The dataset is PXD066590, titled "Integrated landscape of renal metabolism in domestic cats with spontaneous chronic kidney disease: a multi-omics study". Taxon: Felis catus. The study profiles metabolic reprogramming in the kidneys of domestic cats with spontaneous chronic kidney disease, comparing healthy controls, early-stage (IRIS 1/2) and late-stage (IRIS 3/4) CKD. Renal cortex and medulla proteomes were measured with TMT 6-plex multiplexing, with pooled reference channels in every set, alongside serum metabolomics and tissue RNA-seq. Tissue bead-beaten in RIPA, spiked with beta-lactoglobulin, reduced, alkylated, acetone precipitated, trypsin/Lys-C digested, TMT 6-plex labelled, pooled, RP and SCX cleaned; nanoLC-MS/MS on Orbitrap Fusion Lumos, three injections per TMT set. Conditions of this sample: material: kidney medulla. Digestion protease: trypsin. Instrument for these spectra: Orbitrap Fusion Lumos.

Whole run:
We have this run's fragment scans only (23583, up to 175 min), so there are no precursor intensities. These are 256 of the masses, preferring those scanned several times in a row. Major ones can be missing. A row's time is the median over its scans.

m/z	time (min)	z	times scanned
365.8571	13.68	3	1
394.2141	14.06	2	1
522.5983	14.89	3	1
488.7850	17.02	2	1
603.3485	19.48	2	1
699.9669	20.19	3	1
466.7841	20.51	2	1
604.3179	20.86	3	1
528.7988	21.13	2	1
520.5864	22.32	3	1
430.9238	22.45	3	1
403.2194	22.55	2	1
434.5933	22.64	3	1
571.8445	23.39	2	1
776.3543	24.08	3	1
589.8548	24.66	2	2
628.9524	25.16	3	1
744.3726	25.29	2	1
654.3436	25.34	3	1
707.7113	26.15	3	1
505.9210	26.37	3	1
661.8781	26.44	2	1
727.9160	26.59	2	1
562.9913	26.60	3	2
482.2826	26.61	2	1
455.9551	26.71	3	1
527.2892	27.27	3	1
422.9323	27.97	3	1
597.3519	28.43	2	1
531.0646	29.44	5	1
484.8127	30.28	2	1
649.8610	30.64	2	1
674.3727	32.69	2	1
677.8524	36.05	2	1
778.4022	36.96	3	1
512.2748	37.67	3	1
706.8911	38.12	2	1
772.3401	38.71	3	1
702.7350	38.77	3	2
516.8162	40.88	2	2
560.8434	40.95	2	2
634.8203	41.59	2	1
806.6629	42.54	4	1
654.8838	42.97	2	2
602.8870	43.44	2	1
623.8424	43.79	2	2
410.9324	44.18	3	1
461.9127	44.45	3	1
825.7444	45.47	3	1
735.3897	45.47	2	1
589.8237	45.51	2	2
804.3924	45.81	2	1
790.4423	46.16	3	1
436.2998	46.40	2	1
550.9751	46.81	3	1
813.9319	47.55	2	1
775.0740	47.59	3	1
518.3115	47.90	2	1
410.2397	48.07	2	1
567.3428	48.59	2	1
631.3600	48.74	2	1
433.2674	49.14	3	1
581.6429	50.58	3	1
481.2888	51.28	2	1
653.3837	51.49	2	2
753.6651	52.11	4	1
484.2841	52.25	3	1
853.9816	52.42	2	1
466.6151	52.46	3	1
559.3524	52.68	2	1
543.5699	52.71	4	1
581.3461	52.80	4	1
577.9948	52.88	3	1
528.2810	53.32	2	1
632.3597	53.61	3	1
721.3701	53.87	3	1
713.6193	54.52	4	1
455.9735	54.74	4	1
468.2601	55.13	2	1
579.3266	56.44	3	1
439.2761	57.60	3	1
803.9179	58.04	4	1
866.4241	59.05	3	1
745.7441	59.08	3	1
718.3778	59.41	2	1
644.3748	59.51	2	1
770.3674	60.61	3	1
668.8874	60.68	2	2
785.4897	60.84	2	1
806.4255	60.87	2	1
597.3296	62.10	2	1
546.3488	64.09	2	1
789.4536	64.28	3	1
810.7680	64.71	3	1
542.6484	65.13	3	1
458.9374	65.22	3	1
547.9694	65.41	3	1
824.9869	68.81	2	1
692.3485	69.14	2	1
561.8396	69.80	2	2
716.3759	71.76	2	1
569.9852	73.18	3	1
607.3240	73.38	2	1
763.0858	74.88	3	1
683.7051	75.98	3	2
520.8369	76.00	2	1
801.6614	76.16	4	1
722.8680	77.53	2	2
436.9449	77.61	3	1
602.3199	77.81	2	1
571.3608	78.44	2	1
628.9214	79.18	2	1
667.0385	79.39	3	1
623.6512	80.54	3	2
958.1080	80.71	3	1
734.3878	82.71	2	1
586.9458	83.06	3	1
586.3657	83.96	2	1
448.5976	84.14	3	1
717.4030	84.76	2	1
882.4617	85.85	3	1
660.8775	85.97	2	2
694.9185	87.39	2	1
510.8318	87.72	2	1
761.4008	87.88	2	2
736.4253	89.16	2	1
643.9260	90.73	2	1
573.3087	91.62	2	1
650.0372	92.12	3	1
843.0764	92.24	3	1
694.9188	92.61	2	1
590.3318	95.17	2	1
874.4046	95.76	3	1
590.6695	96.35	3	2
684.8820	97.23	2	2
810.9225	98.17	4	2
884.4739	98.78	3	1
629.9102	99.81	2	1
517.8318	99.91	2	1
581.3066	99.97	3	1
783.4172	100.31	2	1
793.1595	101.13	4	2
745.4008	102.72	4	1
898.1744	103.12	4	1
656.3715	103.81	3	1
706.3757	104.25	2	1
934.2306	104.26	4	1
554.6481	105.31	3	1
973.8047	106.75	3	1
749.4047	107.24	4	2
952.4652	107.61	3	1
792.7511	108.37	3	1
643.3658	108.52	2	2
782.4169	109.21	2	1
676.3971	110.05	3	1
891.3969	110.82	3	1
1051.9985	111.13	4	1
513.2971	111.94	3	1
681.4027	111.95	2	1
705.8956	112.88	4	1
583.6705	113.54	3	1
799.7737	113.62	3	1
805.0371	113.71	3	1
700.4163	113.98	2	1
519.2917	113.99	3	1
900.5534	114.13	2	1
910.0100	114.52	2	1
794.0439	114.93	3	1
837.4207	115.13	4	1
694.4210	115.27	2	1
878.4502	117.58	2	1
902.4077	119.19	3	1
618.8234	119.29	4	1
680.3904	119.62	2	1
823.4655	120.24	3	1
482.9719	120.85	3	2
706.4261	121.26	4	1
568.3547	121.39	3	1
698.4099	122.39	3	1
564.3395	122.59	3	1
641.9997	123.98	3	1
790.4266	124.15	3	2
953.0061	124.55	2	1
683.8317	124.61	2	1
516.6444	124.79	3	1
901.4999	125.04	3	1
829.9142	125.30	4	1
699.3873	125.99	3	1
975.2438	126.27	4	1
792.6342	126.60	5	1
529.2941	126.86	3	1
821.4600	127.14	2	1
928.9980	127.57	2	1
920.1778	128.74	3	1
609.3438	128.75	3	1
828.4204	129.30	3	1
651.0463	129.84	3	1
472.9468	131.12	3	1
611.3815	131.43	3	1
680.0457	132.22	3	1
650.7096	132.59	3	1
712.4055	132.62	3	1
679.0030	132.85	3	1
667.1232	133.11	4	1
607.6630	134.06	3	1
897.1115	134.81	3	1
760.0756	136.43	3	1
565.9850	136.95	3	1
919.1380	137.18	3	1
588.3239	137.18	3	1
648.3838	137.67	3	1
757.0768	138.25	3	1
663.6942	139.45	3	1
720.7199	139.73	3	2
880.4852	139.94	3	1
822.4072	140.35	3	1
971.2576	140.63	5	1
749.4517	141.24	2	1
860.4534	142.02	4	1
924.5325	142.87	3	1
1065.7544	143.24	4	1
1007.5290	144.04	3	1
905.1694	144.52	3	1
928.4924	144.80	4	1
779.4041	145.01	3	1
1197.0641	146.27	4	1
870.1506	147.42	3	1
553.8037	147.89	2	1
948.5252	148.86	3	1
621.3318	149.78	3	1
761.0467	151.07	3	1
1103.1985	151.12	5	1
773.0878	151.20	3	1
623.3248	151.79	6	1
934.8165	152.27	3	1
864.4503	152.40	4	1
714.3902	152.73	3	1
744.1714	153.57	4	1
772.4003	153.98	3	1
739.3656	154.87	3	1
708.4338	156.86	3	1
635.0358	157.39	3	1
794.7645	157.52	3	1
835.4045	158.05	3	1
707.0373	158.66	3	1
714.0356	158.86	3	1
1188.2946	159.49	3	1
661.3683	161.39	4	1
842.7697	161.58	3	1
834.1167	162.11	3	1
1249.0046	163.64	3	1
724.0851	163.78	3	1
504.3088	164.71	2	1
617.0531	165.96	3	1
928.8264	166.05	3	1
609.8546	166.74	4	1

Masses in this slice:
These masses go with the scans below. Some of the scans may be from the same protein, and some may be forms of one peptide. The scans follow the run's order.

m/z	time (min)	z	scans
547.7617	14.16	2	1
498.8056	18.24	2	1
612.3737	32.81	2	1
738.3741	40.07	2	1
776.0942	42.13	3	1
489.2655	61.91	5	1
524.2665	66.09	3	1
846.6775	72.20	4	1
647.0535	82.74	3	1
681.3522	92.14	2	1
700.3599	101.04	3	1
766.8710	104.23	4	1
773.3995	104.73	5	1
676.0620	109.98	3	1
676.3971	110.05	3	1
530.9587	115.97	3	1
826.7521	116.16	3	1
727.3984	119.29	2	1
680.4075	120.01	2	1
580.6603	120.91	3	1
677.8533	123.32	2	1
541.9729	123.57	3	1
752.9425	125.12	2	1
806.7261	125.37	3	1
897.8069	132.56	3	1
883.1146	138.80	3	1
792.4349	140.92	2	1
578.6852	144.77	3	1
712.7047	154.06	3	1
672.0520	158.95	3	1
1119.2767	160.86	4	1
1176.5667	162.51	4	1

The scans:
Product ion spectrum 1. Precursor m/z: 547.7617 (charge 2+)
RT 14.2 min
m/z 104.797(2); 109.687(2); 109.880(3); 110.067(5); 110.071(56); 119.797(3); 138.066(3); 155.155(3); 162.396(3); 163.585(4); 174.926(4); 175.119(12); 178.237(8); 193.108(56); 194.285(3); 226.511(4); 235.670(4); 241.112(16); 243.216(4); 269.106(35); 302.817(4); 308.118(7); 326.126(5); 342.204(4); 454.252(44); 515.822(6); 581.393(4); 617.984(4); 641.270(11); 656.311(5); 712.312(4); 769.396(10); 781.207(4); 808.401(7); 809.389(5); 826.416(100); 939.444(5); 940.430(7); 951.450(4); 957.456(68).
Annotated peaks: 110.07 [imm. H]; 175.12 [y1]; 241.11 [a2]; 269.11 [b2]; 308.12 [b3-H2O]; 326.13 [b3]; 454.25 [y4]; 641.27 [b6]; 656.31 [y6]; 769.40 [y7]; 808.40 [y8-H2O]; 809.39 [y8-NH3]; 826.42 [y8]; 939.44 [y9-H2O]; 940.43 [y9-NH3]; 957.46 [y9]
Match: HMGLSDHAAR
ID confidence: high, 99%
Could also be: nothing close
Protein: Isocitrate dehydrogenase [NAD] subunit, mitochondrial (IDH3A, A0ABI7Z6N7)

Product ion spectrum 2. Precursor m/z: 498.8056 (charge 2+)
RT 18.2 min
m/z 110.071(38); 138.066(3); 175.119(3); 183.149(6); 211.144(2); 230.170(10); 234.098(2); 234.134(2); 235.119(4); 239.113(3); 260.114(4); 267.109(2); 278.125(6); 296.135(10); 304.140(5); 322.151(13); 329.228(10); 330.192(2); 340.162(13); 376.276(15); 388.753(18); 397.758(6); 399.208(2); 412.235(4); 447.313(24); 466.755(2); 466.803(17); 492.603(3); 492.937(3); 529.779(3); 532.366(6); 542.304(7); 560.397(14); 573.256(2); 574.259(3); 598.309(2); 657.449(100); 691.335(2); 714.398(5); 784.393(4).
Annotated peaks: none made
Match: no reliable match

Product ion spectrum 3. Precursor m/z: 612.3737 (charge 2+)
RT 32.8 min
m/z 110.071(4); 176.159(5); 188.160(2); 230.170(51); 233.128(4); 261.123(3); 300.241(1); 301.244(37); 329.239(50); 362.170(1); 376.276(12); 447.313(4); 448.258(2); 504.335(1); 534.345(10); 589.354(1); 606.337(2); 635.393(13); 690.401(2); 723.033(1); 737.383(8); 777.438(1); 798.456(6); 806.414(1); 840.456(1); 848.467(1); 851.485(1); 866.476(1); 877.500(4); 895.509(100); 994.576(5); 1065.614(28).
Annotated peaks: 230.17 [cleaved tag]; 233.13 [internal PY-CO]; 261.12 [internal PY]; 301.24 [a1]; 329.24 [b1]; 362.17 [internal PYT]; 376.28 [y1]; 447.31 [y2]; 448.26 [y6^2]; 534.35 [y3]; 589.35 [b3]; 635.39 [y4]; 690.40 [b4]; 777.44 [b5]; 798.46 [y5]; 848.47 [b6]; 877.50 [y6-H2O]; 895.51 [y6]
Match: [TMT6plex]-VPYTSAK[TMT6plex]
ID confidence: high, 99%
Could also be: nothing close
Protein: Glucosylceramidase beta 3 (gene/pseudogene) (GBA3, A0ABI7ZGT9)

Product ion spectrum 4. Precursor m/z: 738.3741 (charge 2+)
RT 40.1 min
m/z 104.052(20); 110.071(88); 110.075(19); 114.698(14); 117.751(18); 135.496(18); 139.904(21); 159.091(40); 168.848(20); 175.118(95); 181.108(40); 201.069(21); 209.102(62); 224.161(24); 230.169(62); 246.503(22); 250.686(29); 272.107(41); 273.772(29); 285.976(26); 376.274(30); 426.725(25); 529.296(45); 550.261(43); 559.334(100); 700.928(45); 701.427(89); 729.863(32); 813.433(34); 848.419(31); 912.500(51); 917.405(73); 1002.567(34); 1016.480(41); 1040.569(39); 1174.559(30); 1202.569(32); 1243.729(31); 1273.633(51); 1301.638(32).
Annotated peaks: 104.05 [imm. M]; 159.09 [imm. W]; 175.12 [y1]; 201.07 [b2-H2O]; 272.11 [b3-H2O]; 529.30 [y8^2]; 559.33 [y4]; 729.86 [parent-NH3^2]; 813.43 [y6-NH3]; 912.50 [y7-NH3]; 917.41 [b8]; 1016.48 [b9]; 1040.57 [y8-NH3]; 1174.56 [a10]; 1202.57 [b10]; 1273.63 [a11]; 1301.64 [b11]
Match: MSAEQVRDVWVR
ID confidence: fairly high, 85%
Could also be: another sequence or form - very low, 15%
Protein: Secreted phosphoprotein 24 (SPP2, A0ABI8A913)

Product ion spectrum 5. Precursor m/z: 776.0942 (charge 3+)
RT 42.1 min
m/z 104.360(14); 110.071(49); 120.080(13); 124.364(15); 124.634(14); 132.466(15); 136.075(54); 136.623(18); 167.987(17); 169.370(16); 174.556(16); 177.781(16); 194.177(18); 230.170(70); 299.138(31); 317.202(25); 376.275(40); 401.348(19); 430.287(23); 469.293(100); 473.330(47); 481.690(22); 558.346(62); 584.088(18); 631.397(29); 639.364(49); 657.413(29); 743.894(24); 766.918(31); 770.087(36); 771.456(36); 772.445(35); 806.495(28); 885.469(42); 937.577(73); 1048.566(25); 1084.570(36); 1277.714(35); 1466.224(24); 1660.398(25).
Annotated peaks: none made
Match: unidentified
Seems to contain ions of: [TMT6plex]-SIQVNYNPNEPPK[TMT6plex]PNR, charge 3, m/z 775.76; its peaks: 430.29 [b2]; 558.35 [b3]; 657.41 [b4]; 771.46 [b5]; 937.58 [y6]; 1048.57 [b7]; 1277.71 [y9]

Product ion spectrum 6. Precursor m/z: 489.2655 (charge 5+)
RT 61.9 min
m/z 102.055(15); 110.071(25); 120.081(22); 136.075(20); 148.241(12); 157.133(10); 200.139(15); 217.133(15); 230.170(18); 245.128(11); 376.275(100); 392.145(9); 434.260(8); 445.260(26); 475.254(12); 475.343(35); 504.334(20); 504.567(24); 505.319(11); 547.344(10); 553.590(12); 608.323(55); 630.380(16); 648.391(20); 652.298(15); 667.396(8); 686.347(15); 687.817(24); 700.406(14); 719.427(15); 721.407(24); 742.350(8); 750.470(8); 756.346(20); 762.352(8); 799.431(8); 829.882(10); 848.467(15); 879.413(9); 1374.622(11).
Annotated peaks: 102.06 [imm. E]; 110.07 [imm. H]; 120.08 [imm. F]; 157.13 [a2]; 230.17 [cleaved tag]; 376.28 [y1]; 475.34 [y2]; 504.57 [b14^3]; 553.59 [b15^3]; 652.30 [b12^2]; 687.82 [b13^2]; 756.35 [b14^2]; 762.35 [b7]; 829.88 [b15^2]; 879.41 [b16^2]; 1374.62 [b13]
Match: AISHEHSPSDLEAHFVPLVK[TMT6plex]
ID confidence: fairly high, 90%
Could also be: nothing close
Protein: Protein phosphatase 2 scaffold subunit Aalpha (PPP2R1A, A0ABI8AHM3)

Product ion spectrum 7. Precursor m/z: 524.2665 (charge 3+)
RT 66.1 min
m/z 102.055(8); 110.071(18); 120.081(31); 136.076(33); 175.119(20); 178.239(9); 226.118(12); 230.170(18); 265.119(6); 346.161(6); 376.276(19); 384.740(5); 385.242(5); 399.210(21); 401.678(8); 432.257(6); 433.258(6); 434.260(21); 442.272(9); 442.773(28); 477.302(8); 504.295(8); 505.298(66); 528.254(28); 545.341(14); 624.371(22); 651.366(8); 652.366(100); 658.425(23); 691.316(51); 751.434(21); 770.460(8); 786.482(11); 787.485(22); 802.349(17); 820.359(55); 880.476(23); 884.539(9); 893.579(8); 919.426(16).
Annotated peaks: 102.06 [imm. E]; 110.07 [imm. H]; 120.08 [imm. F]; 136.08 [imm. Y]; 175.12 [y1]; 230.17 [cleaved tag]; 346.16 [y5^2]; 399.21 [y3]; 401.68 [y6-H2O^2]; 434.26 [b2]; 477.30 [a3]; 505.30 [b3]; 528.25 [y4]; 624.37 [a4]; 652.37 [b4]; 691.32 [y5]; 751.43 [b5]; 802.35 [y6-H2O]; 820.36 [y6]; 880.48 [b6]; 919.43 [y7]
Match: [TMT6plex]-GFAFVEYESHR
ID confidence: high, 99%
Could also be: nothing close
Protein: RNA-binding protein 47 (RBM47, A0ABI7YPA3)

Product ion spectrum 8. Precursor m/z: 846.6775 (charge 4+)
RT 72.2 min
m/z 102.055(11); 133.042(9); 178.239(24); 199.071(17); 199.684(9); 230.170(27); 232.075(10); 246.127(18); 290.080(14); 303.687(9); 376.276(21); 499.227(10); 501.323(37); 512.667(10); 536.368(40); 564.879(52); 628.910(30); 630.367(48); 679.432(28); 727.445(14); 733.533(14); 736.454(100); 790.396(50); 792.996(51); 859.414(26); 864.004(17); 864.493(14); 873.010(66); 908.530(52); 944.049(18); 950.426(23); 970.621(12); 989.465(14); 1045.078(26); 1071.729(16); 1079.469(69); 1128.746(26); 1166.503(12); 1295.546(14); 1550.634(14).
Annotated peaks: 102.06 [imm. E]; 133.04 [imm. C(cam)]; 230.17 [cleaved tag]; 232.08 [internal AC[Carbamidomethyl]]; 290.08 [internal EC[Carbamidomethyl]]; 376.28 [y1]; 501.32 [b3]; 536.37 [y5^2]; 564.88 [y6^2]; 628.91 [y7^2]; 630.37 [b4]; 679.43 [y8^2]; 727.45 [y9-H2O^2]; 733.53 [y2]; 736.45 [y9^2]; 790.40 [b5]; 793.00 [y10^2]; 864.00 [y11-H2O^2]; 864.49 [y11-NH3^2]; 873.01 [y11^2]; 908.53 [y12^2]; 944.05 [y13^2]; 950.43 [b6]; 1045.08 [y15^2]; 1071.73 [y5]; 1079.47 [b7]; 1128.75 [y6]; 1166.50 [b8]; 1295.55 [b9]; 1550.63 [b12-H2O]
Match: [TMT6plex]-SLAEC[Carbamidomethyl]C[Carbamidomethyl]ESEDSAAC[Carbamidomethyl]INTQGPQLK[TMT6plex]K[TMT6plex]
ID confidence: high, 99%
Could also be: nothing close
Protein: Vitamin D-binding protein (GC, A0ABI7XRM3)

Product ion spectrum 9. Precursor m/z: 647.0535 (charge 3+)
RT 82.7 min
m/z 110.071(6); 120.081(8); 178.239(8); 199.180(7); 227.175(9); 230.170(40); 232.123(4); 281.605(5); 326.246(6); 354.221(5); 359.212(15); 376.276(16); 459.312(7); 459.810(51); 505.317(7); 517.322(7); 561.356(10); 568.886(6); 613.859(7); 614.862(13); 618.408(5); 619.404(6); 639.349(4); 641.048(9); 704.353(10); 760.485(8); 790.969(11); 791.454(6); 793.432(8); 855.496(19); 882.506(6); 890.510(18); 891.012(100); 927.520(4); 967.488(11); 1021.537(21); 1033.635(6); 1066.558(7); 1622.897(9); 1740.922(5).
Annotated peaks: 120.08 [imm. F]; 230.17 [cleaved tag]; 359.21 [b1]; 376.28 [y1]; 459.81 [y4^2]; 517.32 [y5^2]; 561.36 [y3]; 641.05 [parent-H2O^3]; 790.97 [y10^2]; 793.43 [b5]; 1021.54 [b7]; 1033.64 [y5]
Match: [TMT6plex]-ELSSFIDK[TMT6plex]GQK[TMT6plex]
ID confidence: high, 99%
Could also be: nothing close
Protein: Vitamin D-binding protein (GC, A0ABI7XRM3)

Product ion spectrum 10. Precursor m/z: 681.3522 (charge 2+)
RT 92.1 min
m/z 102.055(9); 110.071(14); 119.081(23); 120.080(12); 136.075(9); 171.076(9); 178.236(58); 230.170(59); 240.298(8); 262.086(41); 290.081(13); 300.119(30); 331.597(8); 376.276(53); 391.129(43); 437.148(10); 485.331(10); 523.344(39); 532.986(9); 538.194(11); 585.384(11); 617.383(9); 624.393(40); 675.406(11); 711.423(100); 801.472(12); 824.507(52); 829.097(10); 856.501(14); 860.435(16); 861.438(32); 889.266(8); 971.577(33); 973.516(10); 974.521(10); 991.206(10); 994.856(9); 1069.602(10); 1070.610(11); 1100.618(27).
Annotated peaks: 102.06 [imm. E]; 120.08 [imm. F]; 230.17 [cleaved tag]; 262.09 [b2]; 290.08 [internal C[Carbamidomethyl]E]; 376.28 [y1]; 391.13 [b3]; 437.15 [internal C[Carbamidomethyl]EF]; 523.34 [y2]; 538.19 [b4]; 624.39 [y3]; 711.42 [y4]; 824.51 [y5]; 971.58 [y6]; 1100.62 [y7]
Match: TC[Carbamidomethyl]EFLSTFK[TMT6plex]
ID confidence: high, 99%
Could also be: nothing close
Protein: Serpin domain-containing protein (SERPINB9, A0ABI7XTT4)

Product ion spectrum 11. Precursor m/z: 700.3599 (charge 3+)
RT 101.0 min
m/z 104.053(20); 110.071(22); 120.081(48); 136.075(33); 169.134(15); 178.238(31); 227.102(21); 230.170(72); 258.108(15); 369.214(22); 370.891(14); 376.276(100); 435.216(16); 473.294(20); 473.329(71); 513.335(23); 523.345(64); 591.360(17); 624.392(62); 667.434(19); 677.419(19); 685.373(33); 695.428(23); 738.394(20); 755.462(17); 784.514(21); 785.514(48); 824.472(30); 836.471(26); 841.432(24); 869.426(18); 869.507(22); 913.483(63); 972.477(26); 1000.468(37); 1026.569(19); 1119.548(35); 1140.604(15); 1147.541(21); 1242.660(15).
Annotated peaks: 104.05 [imm. M]; 120.08 [imm. F]; 230.17 [cleaved tag]; 258.11 [b2]; 376.28 [y1]; 435.22 [b7^2]; 523.35 [y2]; 624.39 [y3]; 677.42 [y4-H2O]; 695.43 [y4]; 738.39 [b6]; 824.47 [y5]; 841.43 [a7]; 869.43 [b7]; 972.48 [a8]; 1000.47 [b8]; 1119.55 [a9]; 1147.54 [b9]
Match: EQRPVQMMFQEATFK[TMT6plex]
ID confidence: high, 99%
Could also be: nothing close
Protein: Serpin domain-containing protein (SERPINB9, A0ABI7XTT4)

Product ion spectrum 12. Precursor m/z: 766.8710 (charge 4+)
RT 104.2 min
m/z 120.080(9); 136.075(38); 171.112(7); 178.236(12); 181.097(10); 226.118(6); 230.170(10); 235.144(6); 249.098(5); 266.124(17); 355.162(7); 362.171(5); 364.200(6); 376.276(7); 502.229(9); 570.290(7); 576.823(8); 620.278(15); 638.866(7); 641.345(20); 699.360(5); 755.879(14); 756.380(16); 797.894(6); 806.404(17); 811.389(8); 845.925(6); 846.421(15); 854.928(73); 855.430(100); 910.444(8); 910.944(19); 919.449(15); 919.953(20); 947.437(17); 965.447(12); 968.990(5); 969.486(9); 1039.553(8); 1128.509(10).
Annotated peaks: 120.08 [imm. F]; 136.08 [imm. Y]; 226.12 [internal QP]; 230.17 [cleaved tag]; 249.10 [b2-NH3]; 266.12 [b2]; 355.16 [internal PQE]; 362.17 [internal PTY]; 376.28 [y1]; 502.23 [internal PQEF]; 570.29 [y12^3]; 576.82 [y7^2]; 620.28 [b5]; 641.35 [y8^2]; 755.88 [y10^2]; 756.38 [y10^2 isotope]; 797.89 [y11-NH3^2]; 806.40 [y11^2]; 845.93 [y12-H2O^2]; 846.42 [y12-NH3^2]; 854.93 [y12^2]; 855.43 [y12^2 isotope]; 910.44 [y13-H2O^2]; 910.94 [y13-NH3^2]; 919.45 [y13^2]; 919.95 [y13^2 isotope]; 947.44 [b8-H2O]; 965.45 [b8]; 968.99 [y14^2]; 969.49 [y14^2 isotope]; 1039.55 [y6]; 1128.51 [b9]
Match: HQPQEFPTYVEPTNDEIC[Carbamidomethyl]EAFRK[TMT6plex]
ID confidence: high, 99%
Could also be: nothing close
Protein: Vitamin D-binding protein (GC, A0ABI7XRM3)

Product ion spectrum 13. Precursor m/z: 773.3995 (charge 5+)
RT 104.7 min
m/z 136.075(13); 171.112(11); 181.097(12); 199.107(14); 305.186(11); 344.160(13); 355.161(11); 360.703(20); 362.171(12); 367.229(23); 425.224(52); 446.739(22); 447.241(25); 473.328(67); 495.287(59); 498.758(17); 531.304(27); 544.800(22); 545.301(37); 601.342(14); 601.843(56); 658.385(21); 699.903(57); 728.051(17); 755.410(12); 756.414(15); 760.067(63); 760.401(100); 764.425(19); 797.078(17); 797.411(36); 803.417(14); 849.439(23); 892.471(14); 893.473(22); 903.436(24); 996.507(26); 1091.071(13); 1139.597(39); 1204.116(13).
Annotated peaks: 136.08 [imm. Y]; 344.16 [internal PTY-H2O]; 355.16 [internal PQE]; 360.70 [b4^2]; 362.17 [internal PTY]; 367.23 [b1]; 425.22 [b5^2]; 473.33 [y2]; 495.29 [b2]; 498.76 [b6^2]; 760.07 [y15^3]; 760.40 [y15^3 isotope]; 849.44 [b5]; 996.51 [b6]; 1091.07 [y14^2]; 1139.60 [y15^2]; 1204.12 [y16^2]
Match: [TMT6plex]-HQPQEFPTYVEPTNDEIC[Carbamidomethyl]EAFRK[TMT6plex]DPK[TMT6plex]
ID confidence: fairly high, 90%
Could also be: nothing close
Protein: Vitamin D-binding protein (GC, A0ABI7XRM3)

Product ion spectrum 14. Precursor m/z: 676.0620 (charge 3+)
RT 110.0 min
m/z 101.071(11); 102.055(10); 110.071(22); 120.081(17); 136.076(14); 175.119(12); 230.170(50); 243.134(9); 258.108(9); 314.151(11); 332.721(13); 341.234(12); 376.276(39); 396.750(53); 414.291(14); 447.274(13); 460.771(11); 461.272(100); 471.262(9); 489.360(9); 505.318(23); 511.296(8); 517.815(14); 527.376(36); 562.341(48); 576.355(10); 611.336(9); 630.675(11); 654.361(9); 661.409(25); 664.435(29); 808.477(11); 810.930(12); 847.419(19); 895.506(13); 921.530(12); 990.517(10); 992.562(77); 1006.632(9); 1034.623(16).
Annotated peaks: 101.07 [imm. Q]; 102.06 [imm. E]; 110.07 [imm. H]; 120.08 [imm. F]; 230.17 [cleaved tag]; 243.13 [internal EL]; 258.11 [internal QE]; 332.72 [b4^2]; 376.28 [y1]; 396.75 [b5^2]; 414.29 [b2]; 461.27 [b6^2]; 505.32 [y2]; 517.82 [b7^2]; 527.38 [b3]; 562.34 [y3]; 661.41 [y4]; 664.44 [b4]; 808.48 [y5]; 895.51 [y6]; 921.53 [b6]; 992.56 [y7]; 1006.63 [a7]; 1034.62 [b7]
Match: [TMT6plex]-ALLHQELPSFVGEK[TMT6plex]
ID confidence: high, 99%
Could also be: nothing close
Protein: EF-hand domain-containing protein (MRPL50, A0ABI7WTE0)

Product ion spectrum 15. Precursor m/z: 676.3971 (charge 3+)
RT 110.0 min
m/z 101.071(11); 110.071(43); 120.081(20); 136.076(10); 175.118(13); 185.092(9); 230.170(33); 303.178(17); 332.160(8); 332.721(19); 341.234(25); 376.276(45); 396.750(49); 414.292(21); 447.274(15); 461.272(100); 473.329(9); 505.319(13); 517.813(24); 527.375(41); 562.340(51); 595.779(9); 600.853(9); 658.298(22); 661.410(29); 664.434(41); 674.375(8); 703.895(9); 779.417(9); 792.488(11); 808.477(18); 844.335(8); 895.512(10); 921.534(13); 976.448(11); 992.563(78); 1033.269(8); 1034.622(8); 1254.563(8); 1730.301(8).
Annotated peaks: 101.07 [imm. Q]; 110.07 [imm. H]; 120.08 [imm. F]; 185.09 [internal PS]; 230.17 [cleaved tag]; 332.16 [internal PSF]; 332.72 [b4^2]; 376.28 [y1]; 396.75 [b5^2]; 414.29 [b2]; 461.27 [b6^2]; 505.32 [y2]; 517.81 [b7^2]; 527.38 [b3]; 562.34 [y3]; 600.85 [b9-H2O^2]; 661.41 [y4]; 664.43 [b4]; 792.49 [b5]; 808.48 [y5]; 895.51 [y6]; 921.53 [b6]; 992.56 [y7]; 1034.62 [b7]
Match: [TMT6plex]-ALLHQELPSFVGEK[TMT6plex] via the M+1 peak
ID confidence: high, 99%
Could also be: nothing close
Protein: EF-hand domain-containing protein (MRPL50, A0ABI7WTE0)

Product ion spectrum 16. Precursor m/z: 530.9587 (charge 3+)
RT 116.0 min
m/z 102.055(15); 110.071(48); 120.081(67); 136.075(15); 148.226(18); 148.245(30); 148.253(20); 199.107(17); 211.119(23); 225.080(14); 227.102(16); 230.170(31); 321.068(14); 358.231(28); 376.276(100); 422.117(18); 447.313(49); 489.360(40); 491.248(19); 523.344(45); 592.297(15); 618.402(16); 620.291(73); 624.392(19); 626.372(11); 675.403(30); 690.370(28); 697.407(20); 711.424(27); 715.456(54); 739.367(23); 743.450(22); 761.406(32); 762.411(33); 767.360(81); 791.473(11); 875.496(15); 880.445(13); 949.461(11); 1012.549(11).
Against scan 10, this peptide measures about 229.16 Da heavier. Recurring here: scan 10's y1, y2, y3 and y4. Shifted by that mass: scan 10's b2 to 491.25, b3 to 620.29, b4 to 767.36.
Annotated peaks: 102.06 [imm. E]; 120.08 [imm. F]; 230.17 [cleaved tag]; 376.28 [y1]; 491.25 [b2]; 523.34 [y2]; 592.30 [a3]; 620.29 [b3]; 624.39 [y3]; 711.42 [y4]; 739.37 [a4]; 767.36 [b4]; 880.45 [b5]; 949.46 [b6-H2O]
Match: [TMT6plex]-TC[Carbamidomethyl]EFLSTFK[TMT6plex]
ID confidence: high, 99%
Could also be: nothing close
Protein: Serpin domain-containing protein (SERPINB9, A0ABI7XTT4)

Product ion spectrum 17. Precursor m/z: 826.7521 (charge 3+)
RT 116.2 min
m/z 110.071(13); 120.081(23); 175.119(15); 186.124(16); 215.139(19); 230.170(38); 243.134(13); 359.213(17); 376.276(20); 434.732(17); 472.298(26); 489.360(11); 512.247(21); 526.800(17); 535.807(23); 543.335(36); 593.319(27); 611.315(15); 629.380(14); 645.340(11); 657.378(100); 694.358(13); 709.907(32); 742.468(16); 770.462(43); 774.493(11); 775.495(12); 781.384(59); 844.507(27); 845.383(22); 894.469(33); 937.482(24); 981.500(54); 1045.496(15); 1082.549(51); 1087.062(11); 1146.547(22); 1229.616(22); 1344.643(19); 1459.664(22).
Annotated peaks: 120.08 [imm. F]; 175.12 [y1]; 215.14 [a2]; 230.17 [cleaved tag]; 243.13 [b2]; 512.25 [y4]; 526.80 [b8-H2O^2]; 535.81 [b8^2]; 593.32 [b9^2]; 611.32 [y5]; 645.34 [internal GK[TMT6plex]DD]; 781.38 [y7-CH4SO]; 845.38 [y7]; 894.47 [y8-CH4SO]; 981.50 [y9-CH4SO]; 1045.50 [y9]; 1082.55 [y10-CH4SO]; 1146.55 [y10]; 1229.62 [y11-CH4SO]; 1344.64 [y12-CH4SO]; 1459.66 [y13-CH4SO]
Match: ELANLGK[TMT6plex]DDFTSLSM[Oxidation]VSYSR
ID confidence: fairly high, 90%
Could also be: nothing close
Protein: Vitamin D-binding protein (GC, A0ABI7XRM3)

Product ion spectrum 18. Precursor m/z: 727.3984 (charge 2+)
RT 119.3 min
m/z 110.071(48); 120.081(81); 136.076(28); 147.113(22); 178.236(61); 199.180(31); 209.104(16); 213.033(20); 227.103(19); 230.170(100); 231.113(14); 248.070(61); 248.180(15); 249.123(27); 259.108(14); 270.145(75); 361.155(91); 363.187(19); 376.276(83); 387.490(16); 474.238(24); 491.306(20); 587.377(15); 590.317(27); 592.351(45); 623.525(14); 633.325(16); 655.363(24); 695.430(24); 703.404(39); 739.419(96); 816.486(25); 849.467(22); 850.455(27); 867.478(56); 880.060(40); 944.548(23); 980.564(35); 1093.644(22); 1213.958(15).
Annotated peaks: 120.08 [imm. F]; 230.17 [cleaved tag]; 231.11 [internal FT-H2O]; 248.07 [b2]; 249.12 [internal FT]; 361.16 [b3]; 376.28 [y1]; 474.24 [b4]; 491.31 [y2]; 592.35 [y3]; 739.42 [y4]; 849.47 [y5-H2O]; 850.46 [y5-NH3]; 867.48 [y5]; 980.56 [y6]; 1093.64 [y7]
Match: SC[Carbamidomethyl]LLLQFTDK[TMT6plex]
ID confidence: high, 99%
Could also be: nothing close
Protein: RAB2A, member RAS oncogene family (ATP5MC3, A0ABI7WBV7)

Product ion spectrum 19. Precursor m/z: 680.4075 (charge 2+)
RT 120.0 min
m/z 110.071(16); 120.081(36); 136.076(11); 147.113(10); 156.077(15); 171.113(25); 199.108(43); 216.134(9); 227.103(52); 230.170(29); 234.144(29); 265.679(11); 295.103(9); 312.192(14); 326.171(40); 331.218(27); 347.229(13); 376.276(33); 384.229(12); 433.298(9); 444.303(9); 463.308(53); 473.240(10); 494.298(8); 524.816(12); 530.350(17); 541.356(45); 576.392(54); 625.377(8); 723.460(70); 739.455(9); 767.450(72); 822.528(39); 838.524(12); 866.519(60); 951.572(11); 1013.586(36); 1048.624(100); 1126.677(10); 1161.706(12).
Annotated peaks: 120.08 [imm. F]; 171.11 [a2]; 199.11 [b2]; 227.10 [internal PE]; 230.17 [cleaved tag]; 312.19 [b3]; 326.17 [internal PEV]; 376.28 [y1]; 463.31 [y2]; 473.24 [internal PEVF]; 524.82 [y7^2]; 576.39 [y3]; 723.46 [y4]; 822.53 [y5]; 951.57 [y6]; 1048.62 [y7]; 1161.71 [y8]
Match: TPLPEVFLSK[TMT6plex]
ID confidence: high, 99%
Could also be: nothing close
Protein: Vitamin D-binding protein (GC, A0ABI7XRM3)

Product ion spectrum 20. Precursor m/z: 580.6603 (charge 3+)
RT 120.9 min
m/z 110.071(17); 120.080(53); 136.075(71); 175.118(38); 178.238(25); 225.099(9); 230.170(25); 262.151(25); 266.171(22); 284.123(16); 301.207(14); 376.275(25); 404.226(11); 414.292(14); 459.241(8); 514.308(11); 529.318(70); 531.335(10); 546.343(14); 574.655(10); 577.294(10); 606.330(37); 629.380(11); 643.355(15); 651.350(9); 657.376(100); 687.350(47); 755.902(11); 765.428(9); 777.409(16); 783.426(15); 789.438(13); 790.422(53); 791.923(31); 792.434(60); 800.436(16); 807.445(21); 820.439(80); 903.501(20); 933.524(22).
Annotated peaks: 120.08 [imm. F]; 136.08 [imm. Y]; 175.12 [y1]; 230.17 [cleaved tag]; 266.17 [y4^2]; 301.21 [b1]; 404.23 [y6^2]; 414.29 [b2]; 514.31 [y4-NH3]; 529.32 [b3]; 531.34 [y4]; 574.66 [parent-H2O^3]; 606.33 [y9^2]; 629.38 [a4]; 643.36 [y5-NH3]; 657.38 [b4]; 783.43 [b11^2]; 789.44 [y6-H2O]; 790.42 [y6-NH3]; 807.45 [y6]; 820.44 [b5]; 903.50 [y7-NH3]; 933.52 [b6]
Match: [TMT6plex]-AIDQYIFELSRR
ID confidence: high, 99%
Could also be: nothing close
Protein: Vitamin D-binding protein (GC, A0ABI7XRM3)

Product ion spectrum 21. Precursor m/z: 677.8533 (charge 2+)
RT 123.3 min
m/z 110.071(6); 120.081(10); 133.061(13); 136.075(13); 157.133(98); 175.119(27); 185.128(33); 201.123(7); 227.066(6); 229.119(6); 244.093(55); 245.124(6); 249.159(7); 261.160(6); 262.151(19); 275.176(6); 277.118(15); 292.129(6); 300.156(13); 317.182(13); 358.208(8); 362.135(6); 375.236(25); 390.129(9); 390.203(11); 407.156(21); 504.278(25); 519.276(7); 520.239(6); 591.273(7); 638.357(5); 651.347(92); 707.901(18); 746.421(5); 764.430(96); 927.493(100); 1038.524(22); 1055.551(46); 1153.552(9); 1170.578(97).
Annotated peaks: 120.08 [imm. F]; 136.08 [imm. Y]; 157.13 [a2]; 175.12 [y1]; 185.13 [b2]; 201.12 [internal LS]; 229.12 [internal ID]; 244.09 [internal DQ]; 245.12 [y2-NH3]; 261.16 [internal IF]; 262.15 [y2]; 277.12 [internal FE]; 292.13 [internal QY]; 300.16 [b3]; 358.21 [y3-NH3]; 375.24 [y3]; 390.20 [internal IFE]; 407.16 [internal DQY]; 504.28 [y4]; 519.28 [y8-H2O^2]; 520.24 [internal IDQY]; 591.27 [b5]; 651.35 [y5]; 746.42 [y6-H2O]; 764.43 [y6]; 927.49 [y7]; 1038.52 [y8-NH3]; 1055.55 [y8]; 1153.55 [y9-NH3]; 1170.58 [y9]
Match: AIDQYIFELSR
ID confidence: high, 99%
Could also be: nothing close
Protein: Vitamin D-binding protein (GC, A0ABI7XRM3)

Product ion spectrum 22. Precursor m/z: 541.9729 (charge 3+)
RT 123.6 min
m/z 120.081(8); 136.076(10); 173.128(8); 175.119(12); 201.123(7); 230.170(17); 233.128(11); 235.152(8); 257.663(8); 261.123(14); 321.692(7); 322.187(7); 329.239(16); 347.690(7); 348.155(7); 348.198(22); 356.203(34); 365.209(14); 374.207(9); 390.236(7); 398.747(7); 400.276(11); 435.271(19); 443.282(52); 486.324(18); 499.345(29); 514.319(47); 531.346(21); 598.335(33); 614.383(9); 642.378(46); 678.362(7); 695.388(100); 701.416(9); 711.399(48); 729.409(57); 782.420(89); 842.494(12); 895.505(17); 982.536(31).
Annotated peaks: 120.08 [imm. F]; 136.08 [imm. Y]; 173.13 [internal SL-CO]; 175.12 [y1]; 201.12 [internal SL]; 230.17 [cleaved tag]; 233.13 [internal PY-CO]; 261.12 [internal PY]; 322.19 [y2]; 329.24 [b1]; 348.16 [internal SPY]; 348.20 [y5^2]; 374.21 [internal PYL]; 435.27 [y3]; 443.28 [b2]; 486.32 [a3]; 514.32 [b3]; 598.34 [y4]; 614.38 [a4]; 642.38 [b4]; 678.36 [y5-NH3]; 695.39 [y5]; 701.42 [a5]; 711.40 [b5-H2O]; 729.41 [b5]; 782.42 [y6]; 842.49 [b6]; 895.51 [y7]; 982.54 [y8]
Match: [TMT6plex]-VNAQSLSPYLFR
ID confidence: high, 99%
Could also be: nothing close
Protein: Secreted phosphoprotein 24 (SPP2, A0ABI8A913)

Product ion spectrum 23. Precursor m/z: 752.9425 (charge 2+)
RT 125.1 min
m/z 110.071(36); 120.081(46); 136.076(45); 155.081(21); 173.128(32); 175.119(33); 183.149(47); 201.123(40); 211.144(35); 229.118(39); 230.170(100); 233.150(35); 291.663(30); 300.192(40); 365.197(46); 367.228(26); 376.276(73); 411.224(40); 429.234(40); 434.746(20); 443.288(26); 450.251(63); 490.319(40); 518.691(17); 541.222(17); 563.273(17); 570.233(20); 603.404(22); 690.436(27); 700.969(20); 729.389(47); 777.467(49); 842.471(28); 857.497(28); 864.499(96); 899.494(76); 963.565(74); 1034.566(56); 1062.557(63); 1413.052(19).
Annotated peaks: 173.13 [a2]; 201.12 [b2]; 230.17 [cleaved tag]; 300.19 [b3]; 376.28 [y1]; 411.22 [b4-H2O]; 429.23 [b4]; 490.32 [y2]; 603.40 [y3]; 690.44 [y4]; 777.47 [y5]; 864.50 [y6]; 963.57 [y7]
Match: SIVELVSSSLNK[TMT6plex]
ID confidence: high, 99%
Could also be: nothing close
Protein: inorganic diphosphatase (PPA2, A0ABI7ZF46)

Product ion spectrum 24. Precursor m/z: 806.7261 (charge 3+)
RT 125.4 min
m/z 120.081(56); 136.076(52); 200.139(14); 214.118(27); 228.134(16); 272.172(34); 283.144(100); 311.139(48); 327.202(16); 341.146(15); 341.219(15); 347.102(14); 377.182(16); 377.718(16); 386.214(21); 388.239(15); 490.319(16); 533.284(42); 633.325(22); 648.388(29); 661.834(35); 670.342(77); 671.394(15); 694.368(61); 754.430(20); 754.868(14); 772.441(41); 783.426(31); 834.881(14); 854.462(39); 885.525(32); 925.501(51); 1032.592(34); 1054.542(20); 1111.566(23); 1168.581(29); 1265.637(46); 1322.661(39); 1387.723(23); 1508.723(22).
Annotated peaks: 120.08 [imm. F]; 136.08 [imm. Y]; 200.14 [internal NL-CO]; 214.12 [internal VN]; 228.13 [internal NL]; 272.17 [y2]; 283.14 [a2]; 311.14 [b2]; 327.20 [internal VNL]; 341.15 [internal GEGP]; 341.22 [internal NLL]; 347.10 [internal C[Carbamidomethyl]GE]; 377.18 [internal YVN]; 386.21 [y3]; 533.28 [y4]; 633.33 [y12^2]; 661.83 [y13^2]; 670.34 [y5]; 754.87 [y15^2]; 783.43 [y6]; 834.88 [y16^2]; 854.46 [y7]; 925.50 [y8]; 1054.54 [y9]; 1111.57 [y10]; 1168.58 [y11]; 1265.64 [y12]; 1322.66 [y13]; 1508.72 [y15]
Match: FYVNLLC[Carbamidomethyl]GEGPGGEAALHFNPR
ID confidence: high, 99%
Could also be: nothing close
Protein: Galectin (A0ABI8AAP9)

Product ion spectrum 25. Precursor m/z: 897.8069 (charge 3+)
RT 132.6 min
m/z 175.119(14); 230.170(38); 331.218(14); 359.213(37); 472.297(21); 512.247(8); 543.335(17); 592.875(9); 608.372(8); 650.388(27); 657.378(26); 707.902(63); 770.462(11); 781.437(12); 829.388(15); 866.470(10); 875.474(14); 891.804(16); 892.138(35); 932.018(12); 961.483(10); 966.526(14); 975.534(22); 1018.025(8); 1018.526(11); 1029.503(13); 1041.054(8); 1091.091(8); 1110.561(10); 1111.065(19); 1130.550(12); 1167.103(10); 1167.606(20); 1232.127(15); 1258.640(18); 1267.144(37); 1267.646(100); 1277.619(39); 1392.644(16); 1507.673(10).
Annotated peaks: 175.12 [y1]; 230.17 [cleaved tag]; 331.22 [a1]; 359.21 [b1]; 472.30 [b2]; 512.25 [y4]; 543.34 [b3]; 592.88 [b7^2]; 650.39 [b8^2]; 657.38 [b4]; 707.90 [b9^2]; 770.46 [b5]; 781.44 [b10^2]; 829.39 [y7]; 866.47 [b12-H2O^2]; 875.47 [b12^2]; 891.80 [parent-H2O^3]; 892.14 [parent-NH3^3]; 932.02 [b13^2]; 961.48 [y15^2]; 966.53 [b14-H2O^2]; 975.53 [b14^2]; 1018.03 [y16^2]; 1018.53 [y16^2 isotope]; 1029.50 [y9]; 1041.05 [b15^2]; 1110.56 [y18^2]; 1111.07 [y18^2 isotope]; 1130.55 [y10]; 1167.10 [y19^2]; 1167.61 [y19^2 isotope]; 1277.62 [y11]; 1392.64 [y12]; 1507.67 [y13]
Match: [TMT6plex]-ELANLGK[TMT6plex]DDFTSLSMVSYSR
ID confidence: high, 99%
Could also be: nothing close
Protein: Vitamin D-binding protein (GC, A0ABI7XRM3)

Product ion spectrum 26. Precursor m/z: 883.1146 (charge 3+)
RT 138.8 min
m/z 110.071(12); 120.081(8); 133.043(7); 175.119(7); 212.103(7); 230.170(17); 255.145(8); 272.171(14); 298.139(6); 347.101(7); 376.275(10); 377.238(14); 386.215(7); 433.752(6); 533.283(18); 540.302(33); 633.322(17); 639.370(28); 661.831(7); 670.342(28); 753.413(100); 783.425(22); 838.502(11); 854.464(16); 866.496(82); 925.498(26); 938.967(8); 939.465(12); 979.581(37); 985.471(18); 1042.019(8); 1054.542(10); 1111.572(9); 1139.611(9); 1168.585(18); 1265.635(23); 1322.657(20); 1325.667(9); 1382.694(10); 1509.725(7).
Compared with scan 24, the neutral mass is about 229.17 Da heavier. Recurring here: that scan's y8, y9, y10, y11, y12, y12^2, y13 and y13^2. Moved by the same mass: that scan's b2 to 540.30.
Annotated peaks: 110.07 [imm. H]; 120.08 [imm. F]; 133.04 [imm. C(cam)]; 175.12 [y1]; 212.10 [internal NP]; 230.17 [cleaved tag]; 255.15 [y2-NH3]; 272.17 [y2]; 347.10 [internal C[Carbamidomethyl]GE]; 377.24 [b1]; 386.22 [y3]; 533.28 [y4]; 540.30 [b2]; 633.32 [y12^2]; 639.37 [b3]; 661.83 [y13^2]; 670.34 [y5]; 753.41 [b4]; 783.43 [y6]; 838.50 [a5]; 854.46 [y7]; 866.50 [b5]; 925.50 [y8]; 938.97 [y18-H2O^2]; 939.47 [y18-H2O^2 isotope]; 979.58 [b6]; 1054.54 [y9]; 1111.57 [y10]; 1139.61 [b7]; 1168.59 [y11]; 1265.64 [y12]; 1322.66 [y13]; 1325.67 [b9]; 1382.69 [b10]
Match: [TMT6plex]-FYVNLLC[Carbamidomethyl]GEGPGGEAALHFNPR
ID confidence: high, 99%
Could also be: nothing close
Protein: Galectin (A0ABI8AAP9)

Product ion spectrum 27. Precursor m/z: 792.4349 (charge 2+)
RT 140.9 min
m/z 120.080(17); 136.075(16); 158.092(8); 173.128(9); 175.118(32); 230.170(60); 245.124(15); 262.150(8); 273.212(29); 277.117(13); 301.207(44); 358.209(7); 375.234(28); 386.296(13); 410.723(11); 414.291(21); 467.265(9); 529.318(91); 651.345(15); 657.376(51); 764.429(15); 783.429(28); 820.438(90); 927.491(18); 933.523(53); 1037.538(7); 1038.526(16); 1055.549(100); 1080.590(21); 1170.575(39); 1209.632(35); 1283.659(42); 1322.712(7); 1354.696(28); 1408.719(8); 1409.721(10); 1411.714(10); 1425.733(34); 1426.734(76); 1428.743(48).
Against scan 21, this peptide measures about 229.16 Da heavier. Recurring here: scan 21's y1, y2, y3, y5, y6, y7, y8 and y9. Moved by the same mass: that scan's b2 to 414.29, b3 to 529.32, b5 to 820.44.
Annotated peaks: 120.08 [imm. F]; 136.08 [imm. Y]; 158.09 [y1-NH3]; 175.12 [y1]; 230.17 [cleaved tag]; 245.12 [y2-NH3]; 262.15 [y2]; 273.21 [a1]; 277.12 [internal FE]; 301.21 [b1]; 358.21 [y3-NH3]; 375.23 [y3]; 386.30 [a2]; 414.29 [b2]; 529.32 [b3]; 651.35 [y5]; 657.38 [b4]; 764.43 [y6]; 783.43 [parent-H2O^2]; 820.44 [b5]; 927.49 [y7]; 933.52 [b6]; 1037.54 [y8-H2O]; 1038.53 [y8-NH3]; 1055.55 [y8]; 1080.59 [b7]; 1170.58 [y9]; 1209.63 [b8]; 1283.66 [y10]; 1322.71 [b9]
Match: [TMT6plex]-AIDQYIFELSR
ID confidence: high, 99%
Could also be: nothing close
Protein: Vitamin D-binding protein (GC, A0ABI7XRM3)

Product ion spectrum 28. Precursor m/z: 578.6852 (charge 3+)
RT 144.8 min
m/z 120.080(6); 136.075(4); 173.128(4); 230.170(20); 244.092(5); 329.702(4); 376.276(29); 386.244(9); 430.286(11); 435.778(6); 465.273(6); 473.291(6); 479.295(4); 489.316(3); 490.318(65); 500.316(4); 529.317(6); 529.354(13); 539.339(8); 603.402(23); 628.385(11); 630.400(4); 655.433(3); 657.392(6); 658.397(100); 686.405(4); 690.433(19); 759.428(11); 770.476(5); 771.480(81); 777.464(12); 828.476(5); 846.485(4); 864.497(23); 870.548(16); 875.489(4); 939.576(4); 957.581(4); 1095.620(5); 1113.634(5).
Against scan 23, this peptide measures about 229.16 Da heavier. Recurring here: scan 23's y1, y2, y3, y4, y5 and y6. Shifted by that mass: that scan's b2 to 430.29, b3 to 529.35, b4 to 658.40.
Annotated peaks: 230.17 [cleaved tag]; 376.28 [y1]; 430.29 [b2]; 473.29 [y2-NH3]; 490.32 [y2]; 529.35 [b3]; 603.40 [y3]; 630.40 [a4]; 658.40 [b4]; 690.43 [y4]; 771.48 [b5]; 777.46 [y5]; 846.49 [y6-H2O]; 864.50 [y6]; 870.55 [b6]; 939.58 [b7-H2O]; 957.58 [b7]; 1113.63 [b9-H2O]
Match: [TMT6plex]-SIVELVSSSLNK[TMT6plex]
ID confidence: high, 99%
Could also be: nothing close
Protein: inorganic diphosphatase (PPA2, A0ABI7ZF46)

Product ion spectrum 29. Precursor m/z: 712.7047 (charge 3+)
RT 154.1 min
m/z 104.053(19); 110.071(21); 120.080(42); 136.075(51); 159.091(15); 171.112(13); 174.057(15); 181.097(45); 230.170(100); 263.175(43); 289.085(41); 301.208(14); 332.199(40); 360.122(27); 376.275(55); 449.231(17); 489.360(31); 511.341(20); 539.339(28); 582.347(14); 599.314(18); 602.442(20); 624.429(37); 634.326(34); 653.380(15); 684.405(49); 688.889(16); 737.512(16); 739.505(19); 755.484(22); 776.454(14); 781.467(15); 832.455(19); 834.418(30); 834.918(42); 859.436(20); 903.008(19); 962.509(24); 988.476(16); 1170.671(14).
Annotated peaks: 104.05 [imm. M]; 110.07 [imm. H]; 120.08 [imm. F]; 174.06 [b1]; 230.17 [cleaved tag]; 289.09 [b2]; 360.12 [b3]; 376.28 [y1]; 489.36 [y2]; 602.44 [y3]; 688.89 [y10^2]; 739.51 [y4]; 832.46 [y13^2]
Match: [Acetyl]-MDALSEANGTFAFHLLK[TMT6plex]
ID confidence: high, 99%
Could also be: nothing close
Protein: Serpin domain-containing protein (SERPINB9, A0ABI7XTT4)

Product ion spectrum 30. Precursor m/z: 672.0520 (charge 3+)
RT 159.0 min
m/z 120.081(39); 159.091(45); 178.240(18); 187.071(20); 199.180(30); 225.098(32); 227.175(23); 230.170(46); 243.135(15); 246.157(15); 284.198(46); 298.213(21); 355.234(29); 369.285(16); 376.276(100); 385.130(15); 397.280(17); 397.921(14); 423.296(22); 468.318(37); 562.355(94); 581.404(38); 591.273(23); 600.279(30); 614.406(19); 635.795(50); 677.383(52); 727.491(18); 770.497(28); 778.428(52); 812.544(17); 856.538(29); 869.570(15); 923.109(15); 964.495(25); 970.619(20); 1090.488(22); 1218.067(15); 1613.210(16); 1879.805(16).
Annotated peaks: 159.09 [imm. W]; 187.07 [internal GE]; 199.18 [a2]; 227.18 [b2]; 230.17 [cleaved tag]; 284.20 [b3]; 298.21 [internal ILA]; 355.23 [internal GILA]; 369.29 [a4]; 376.28 [y1]; 397.28 [b4]; 562.36 [y2]; 581.40 [b6]; 677.38 [y3]; 778.43 [y4]; 964.50 [y6]
Match: ILGILALIDQGETDWK[TMT6plex]
ID confidence: high, 98%
Could also be: nothing close
Protein: inorganic diphosphatase (PPA2, A0ABI7ZF46)

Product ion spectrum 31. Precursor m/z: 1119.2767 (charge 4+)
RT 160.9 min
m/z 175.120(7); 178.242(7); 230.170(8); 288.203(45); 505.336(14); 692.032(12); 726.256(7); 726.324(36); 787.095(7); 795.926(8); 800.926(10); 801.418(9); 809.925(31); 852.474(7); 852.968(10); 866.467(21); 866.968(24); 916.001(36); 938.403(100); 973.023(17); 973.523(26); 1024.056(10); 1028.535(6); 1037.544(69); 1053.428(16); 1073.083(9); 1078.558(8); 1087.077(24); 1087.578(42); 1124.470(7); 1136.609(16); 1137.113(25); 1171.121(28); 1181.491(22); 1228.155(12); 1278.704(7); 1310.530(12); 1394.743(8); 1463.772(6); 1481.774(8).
Annotated peaks: 175.12 [y1]; 230.17 [cleaved tag]; 288.20 [y2]; 505.34 [b2]; 692.03 [b16^3]; 726.32 [y5]; 787.10 [b19^3]; 800.93 [b12-H2O^2]; 801.42 [b12-NH3^2]; 809.93 [b12^2]; 866.47 [b13^2]; 866.97 [b13^2 isotope]; 916.00 [b14^2]; 938.40 [y7]; 973.02 [b15^2]; 973.52 [b15^2 isotope]; 1028.54 [b16-H2O^2]; 1037.54 [b16^2]; 1053.43 [y8]; 1078.56 [b17-NH3^2]; 1087.08 [b17^2]; 1087.58 [b17^2 isotope]; 1124.47 [y9]; 1136.61 [b18^2]; 1137.11 [b18^2 isotope]; 1171.12 [b19-H2O^2]; 1181.49 [y10]; 1228.16 [b20-NH3^2]; 1310.53 [y11]; 1394.74 [b10]; 1463.77 [b11-H2O]; 1481.77 [b11]
Match: [TMT6plex]-KFPSSTFEQISHLVNEVVSLTEAC[Carbamidomethyl]C[Carbamidomethyl]AEGADPDC[Carbamidomethyl]YDLR
ID confidence: fairly high, 95%
Could also be: K[TMT6plex]FPSSTFEQISHLVNEVVSLTEAC[Carbamidomethyl]C[Carbamidomethyl]AEGADPDC[Carbamidomethyl]YDLR - very low, 5%
Protein: Vitamin D-binding protein (GC, A0ABI7XRM3)

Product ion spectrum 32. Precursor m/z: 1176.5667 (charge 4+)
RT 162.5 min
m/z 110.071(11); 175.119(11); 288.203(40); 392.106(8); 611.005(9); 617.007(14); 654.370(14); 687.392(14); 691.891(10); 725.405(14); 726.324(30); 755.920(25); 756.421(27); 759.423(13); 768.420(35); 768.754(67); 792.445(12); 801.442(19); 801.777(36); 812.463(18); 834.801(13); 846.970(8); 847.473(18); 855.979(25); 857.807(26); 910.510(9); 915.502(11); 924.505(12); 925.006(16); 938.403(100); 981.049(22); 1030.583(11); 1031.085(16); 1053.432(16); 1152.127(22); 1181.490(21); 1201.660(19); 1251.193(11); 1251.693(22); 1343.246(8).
Relative to scan 31, this peptide measures about 229.16 Da heavier. The peaks in common include scan 31's y1, y2, y5, y7, y8 and y10. Moved by the same mass, divided by the ion's charge: scan 31's b12^2 to 924.51, b13^2 to 981.05, b14^2 to 1030.58, b16^2 to 1152.13, b16^3 to 768.42.
Annotated peaks: 110.07 [imm. H]; 175.12 [y1]; 288.20 [y2]; 392.11 [internal AC[Carbamidomethyl]C[Carbamidomethyl]]; 654.37 [b13^3]; 687.39 [b14^3]; 691.89 [b8^2]; 725.41 [b15^3]; 726.32 [y5]; 755.92 [b9^2]; 756.42 [b9^2 isotope]; 768.42 [b16^3]; 768.75 [b16^3 isotope]; 801.44 [b17^3]; 801.78 [b17^3 isotope]; 812.46 [b10^2]; 846.97 [b11-H2O^2]; 855.98 [b11^2]; 915.50 [b12-H2O^2]; 924.51 [b12^2]; 925.01 [b12^2 isotope]; 938.40 [y7]; 981.05 [b13^2]; 1030.58 [b14^2]; 1031.09 [b14^2 isotope]; 1053.43 [y8]; 1152.13 [b16^2]; 1181.49 [y10]; 1201.66 [b17^2]; 1251.19 [b18^2]; 1251.69 [b18^2 isotope]
Match: [TMT6plex]-K[TMT6plex]FPSSTFEQISHLVNEVVSLTEAC[Carbamidomethyl]C[Carbamidomethyl]AEGADPDC[Carbamidomethyl]YDLR
ID confidence: fairly high, 90%
Could also be: nothing close
Protein: Vitamin D-binding protein (GC, A0ABI7XRM3)

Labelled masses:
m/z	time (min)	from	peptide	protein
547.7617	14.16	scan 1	HMGLSDHAAR	IDH3A
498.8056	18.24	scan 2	unknown	-
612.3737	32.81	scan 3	[TMT6plex]-VPYTSAK[TMT6plex]	GBA3
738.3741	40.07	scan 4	MSAEQVRDVWVR	SPP2
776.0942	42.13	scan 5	unknown	-
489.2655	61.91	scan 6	AISHEHSPSDLEAHFVPLVK[TMT6plex]	PPP2R1A
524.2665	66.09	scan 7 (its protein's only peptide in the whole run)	[TMT6plex]-GFAFVEYESHR	RBM47 (rests on one peptide)
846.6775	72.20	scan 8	[TMT6plex]-SLAEC[Carbamidomethyl]C[Carbamidomethyl]ESEDSAAC[Carbamidomethyl]INTQGPQLK[TMT6plex]K[TMT6plex]	Vitamin D-binding protein (A0ABI7XRM3)
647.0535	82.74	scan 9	[TMT6plex]-ELSSFIDK[TMT6plex]GQK[TMT6plex]	Vitamin D-binding protein (A0ABI7XRM3)
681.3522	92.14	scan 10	TC[Carbamidomethyl]EFLSTFK[TMT6plex]	SERPINB9
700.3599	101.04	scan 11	EQRPVQMMFQEATFK[TMT6plex]	SERPINB9
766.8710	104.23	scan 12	HQPQEFPTYVEPTNDEIC[Carbamidomethyl]EAFRK[TMT6plex]	Vitamin D-binding protein (A0ABI7XRM3)
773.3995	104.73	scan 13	[TMT6plex]-HQPQEFPTYVEPTNDEIC[Carbamidomethyl]EAFRK[TMT6plex]DPK[TMT6plex]	Vitamin D-binding protein (A0ABI7XRM3)
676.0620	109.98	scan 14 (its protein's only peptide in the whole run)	[TMT6plex]-ALLHQELPSFVGEK[TMT6plex]	MRPL50 (rests on one peptide)
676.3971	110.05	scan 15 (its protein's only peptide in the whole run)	[TMT6plex]-ALLHQELPSFVGEK[TMT6plex] via the M+1 peak	MRPL50 (rests on one peptide)
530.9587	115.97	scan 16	[TMT6plex]-TC[Carbamidomethyl]EFLSTFK[TMT6plex]	SERPINB9
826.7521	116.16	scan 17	ELANLGK[TMT6plex]DDFTSLSM[Oxidation]VSYSR	Vitamin D-binding protein (A0ABI7XRM3)
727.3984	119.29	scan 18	SC[Carbamidomethyl]LLLQFTDK[TMT6plex]	ATP5MC3
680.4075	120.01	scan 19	TPLPEVFLSK[TMT6plex]	Vitamin D-binding protein (A0ABI7XRM3)
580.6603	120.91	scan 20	[TMT6plex]-AIDQYIFELSRR	Vitamin D-binding protein (A0ABI7XRM3)
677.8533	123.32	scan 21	AIDQYIFELSR	Vitamin D-binding protein (A0ABI7XRM3)
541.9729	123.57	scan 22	[TMT6plex]-VNAQSLSPYLFR	SPP2
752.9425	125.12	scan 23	SIVELVSSSLNK[TMT6plex]	PPA2
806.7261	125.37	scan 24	FYVNLLC[Carbamidomethyl]GEGPGGEAALHFNPR	Galectin (A0ABI8AAP9)
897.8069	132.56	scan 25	[TMT6plex]-ELANLGK[TMT6plex]DDFTSLSMVSYSR	Vitamin D-binding protein (A0ABI7XRM3)
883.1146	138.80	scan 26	[TMT6plex]-FYVNLLC[Carbamidomethyl]GEGPGGEAALHFNPR	Galectin (A0ABI8AAP9)
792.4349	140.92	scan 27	[TMT6plex]-AIDQYIFELSR	Vitamin D-binding protein (A0ABI7XRM3)
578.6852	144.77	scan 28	[TMT6plex]-SIVELVSSSLNK[TMT6plex]	PPA2
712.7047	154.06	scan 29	[Acetyl]-MDALSEANGTFAFHLLK[TMT6plex]	SERPINB9
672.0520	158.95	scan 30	ILGILALIDQGETDWK[TMT6plex]	PPA2
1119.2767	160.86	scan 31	[TMT6plex]-KFPSSTFEQISHLVNEVVSLTEAC[Carbamidomethyl]C[Carbamidomethyl]AEGADPDC[Carbamidomethyl]YDLR (site uncertain)	Vitamin D-binding protein (A0ABI7XRM3)
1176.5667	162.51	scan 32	[TMT6plex]-K[TMT6plex]FPSSTFEQISHLVNEVVSLTEAC[Carbamidomethyl]C[Carbamidomethyl]AEGADPDC[Carbamidomethyl]YDLR	Vitamin D-binding protein (A0ABI7XRM3)

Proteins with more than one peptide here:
- Scans 4 and 22: 2 peptides of Secreted phosphoprotein 24 (SPP2, A0ABI8A913). These scans cover residues 85-96 and 156-167 of its 243 residues.
- Scans 8, 9, 12, 13, 17, 19, 20, 21, 25, 27, 31 and 32: 9 peptides of Vitamin D-binding protein (GC, A0ABI7XRM3). These scans cover residues 31-87, 128-153, 342-363 and 371-405 of its 474 residues.
- Scans 10, 11, 16 and 29: 3 peptides of Serpin domain-containing protein (SERPINB9, A0ABI7XTT4). These scans cover residues 73-89, 169-177 and 263-277 of its 447 residues.
- Scans 23, 28 and 30: 2 peptides of inorganic diphosphatase (PPA2, A0ABI7ZF46). These scans cover residues 194-209 and 315-326 of its 342 residues.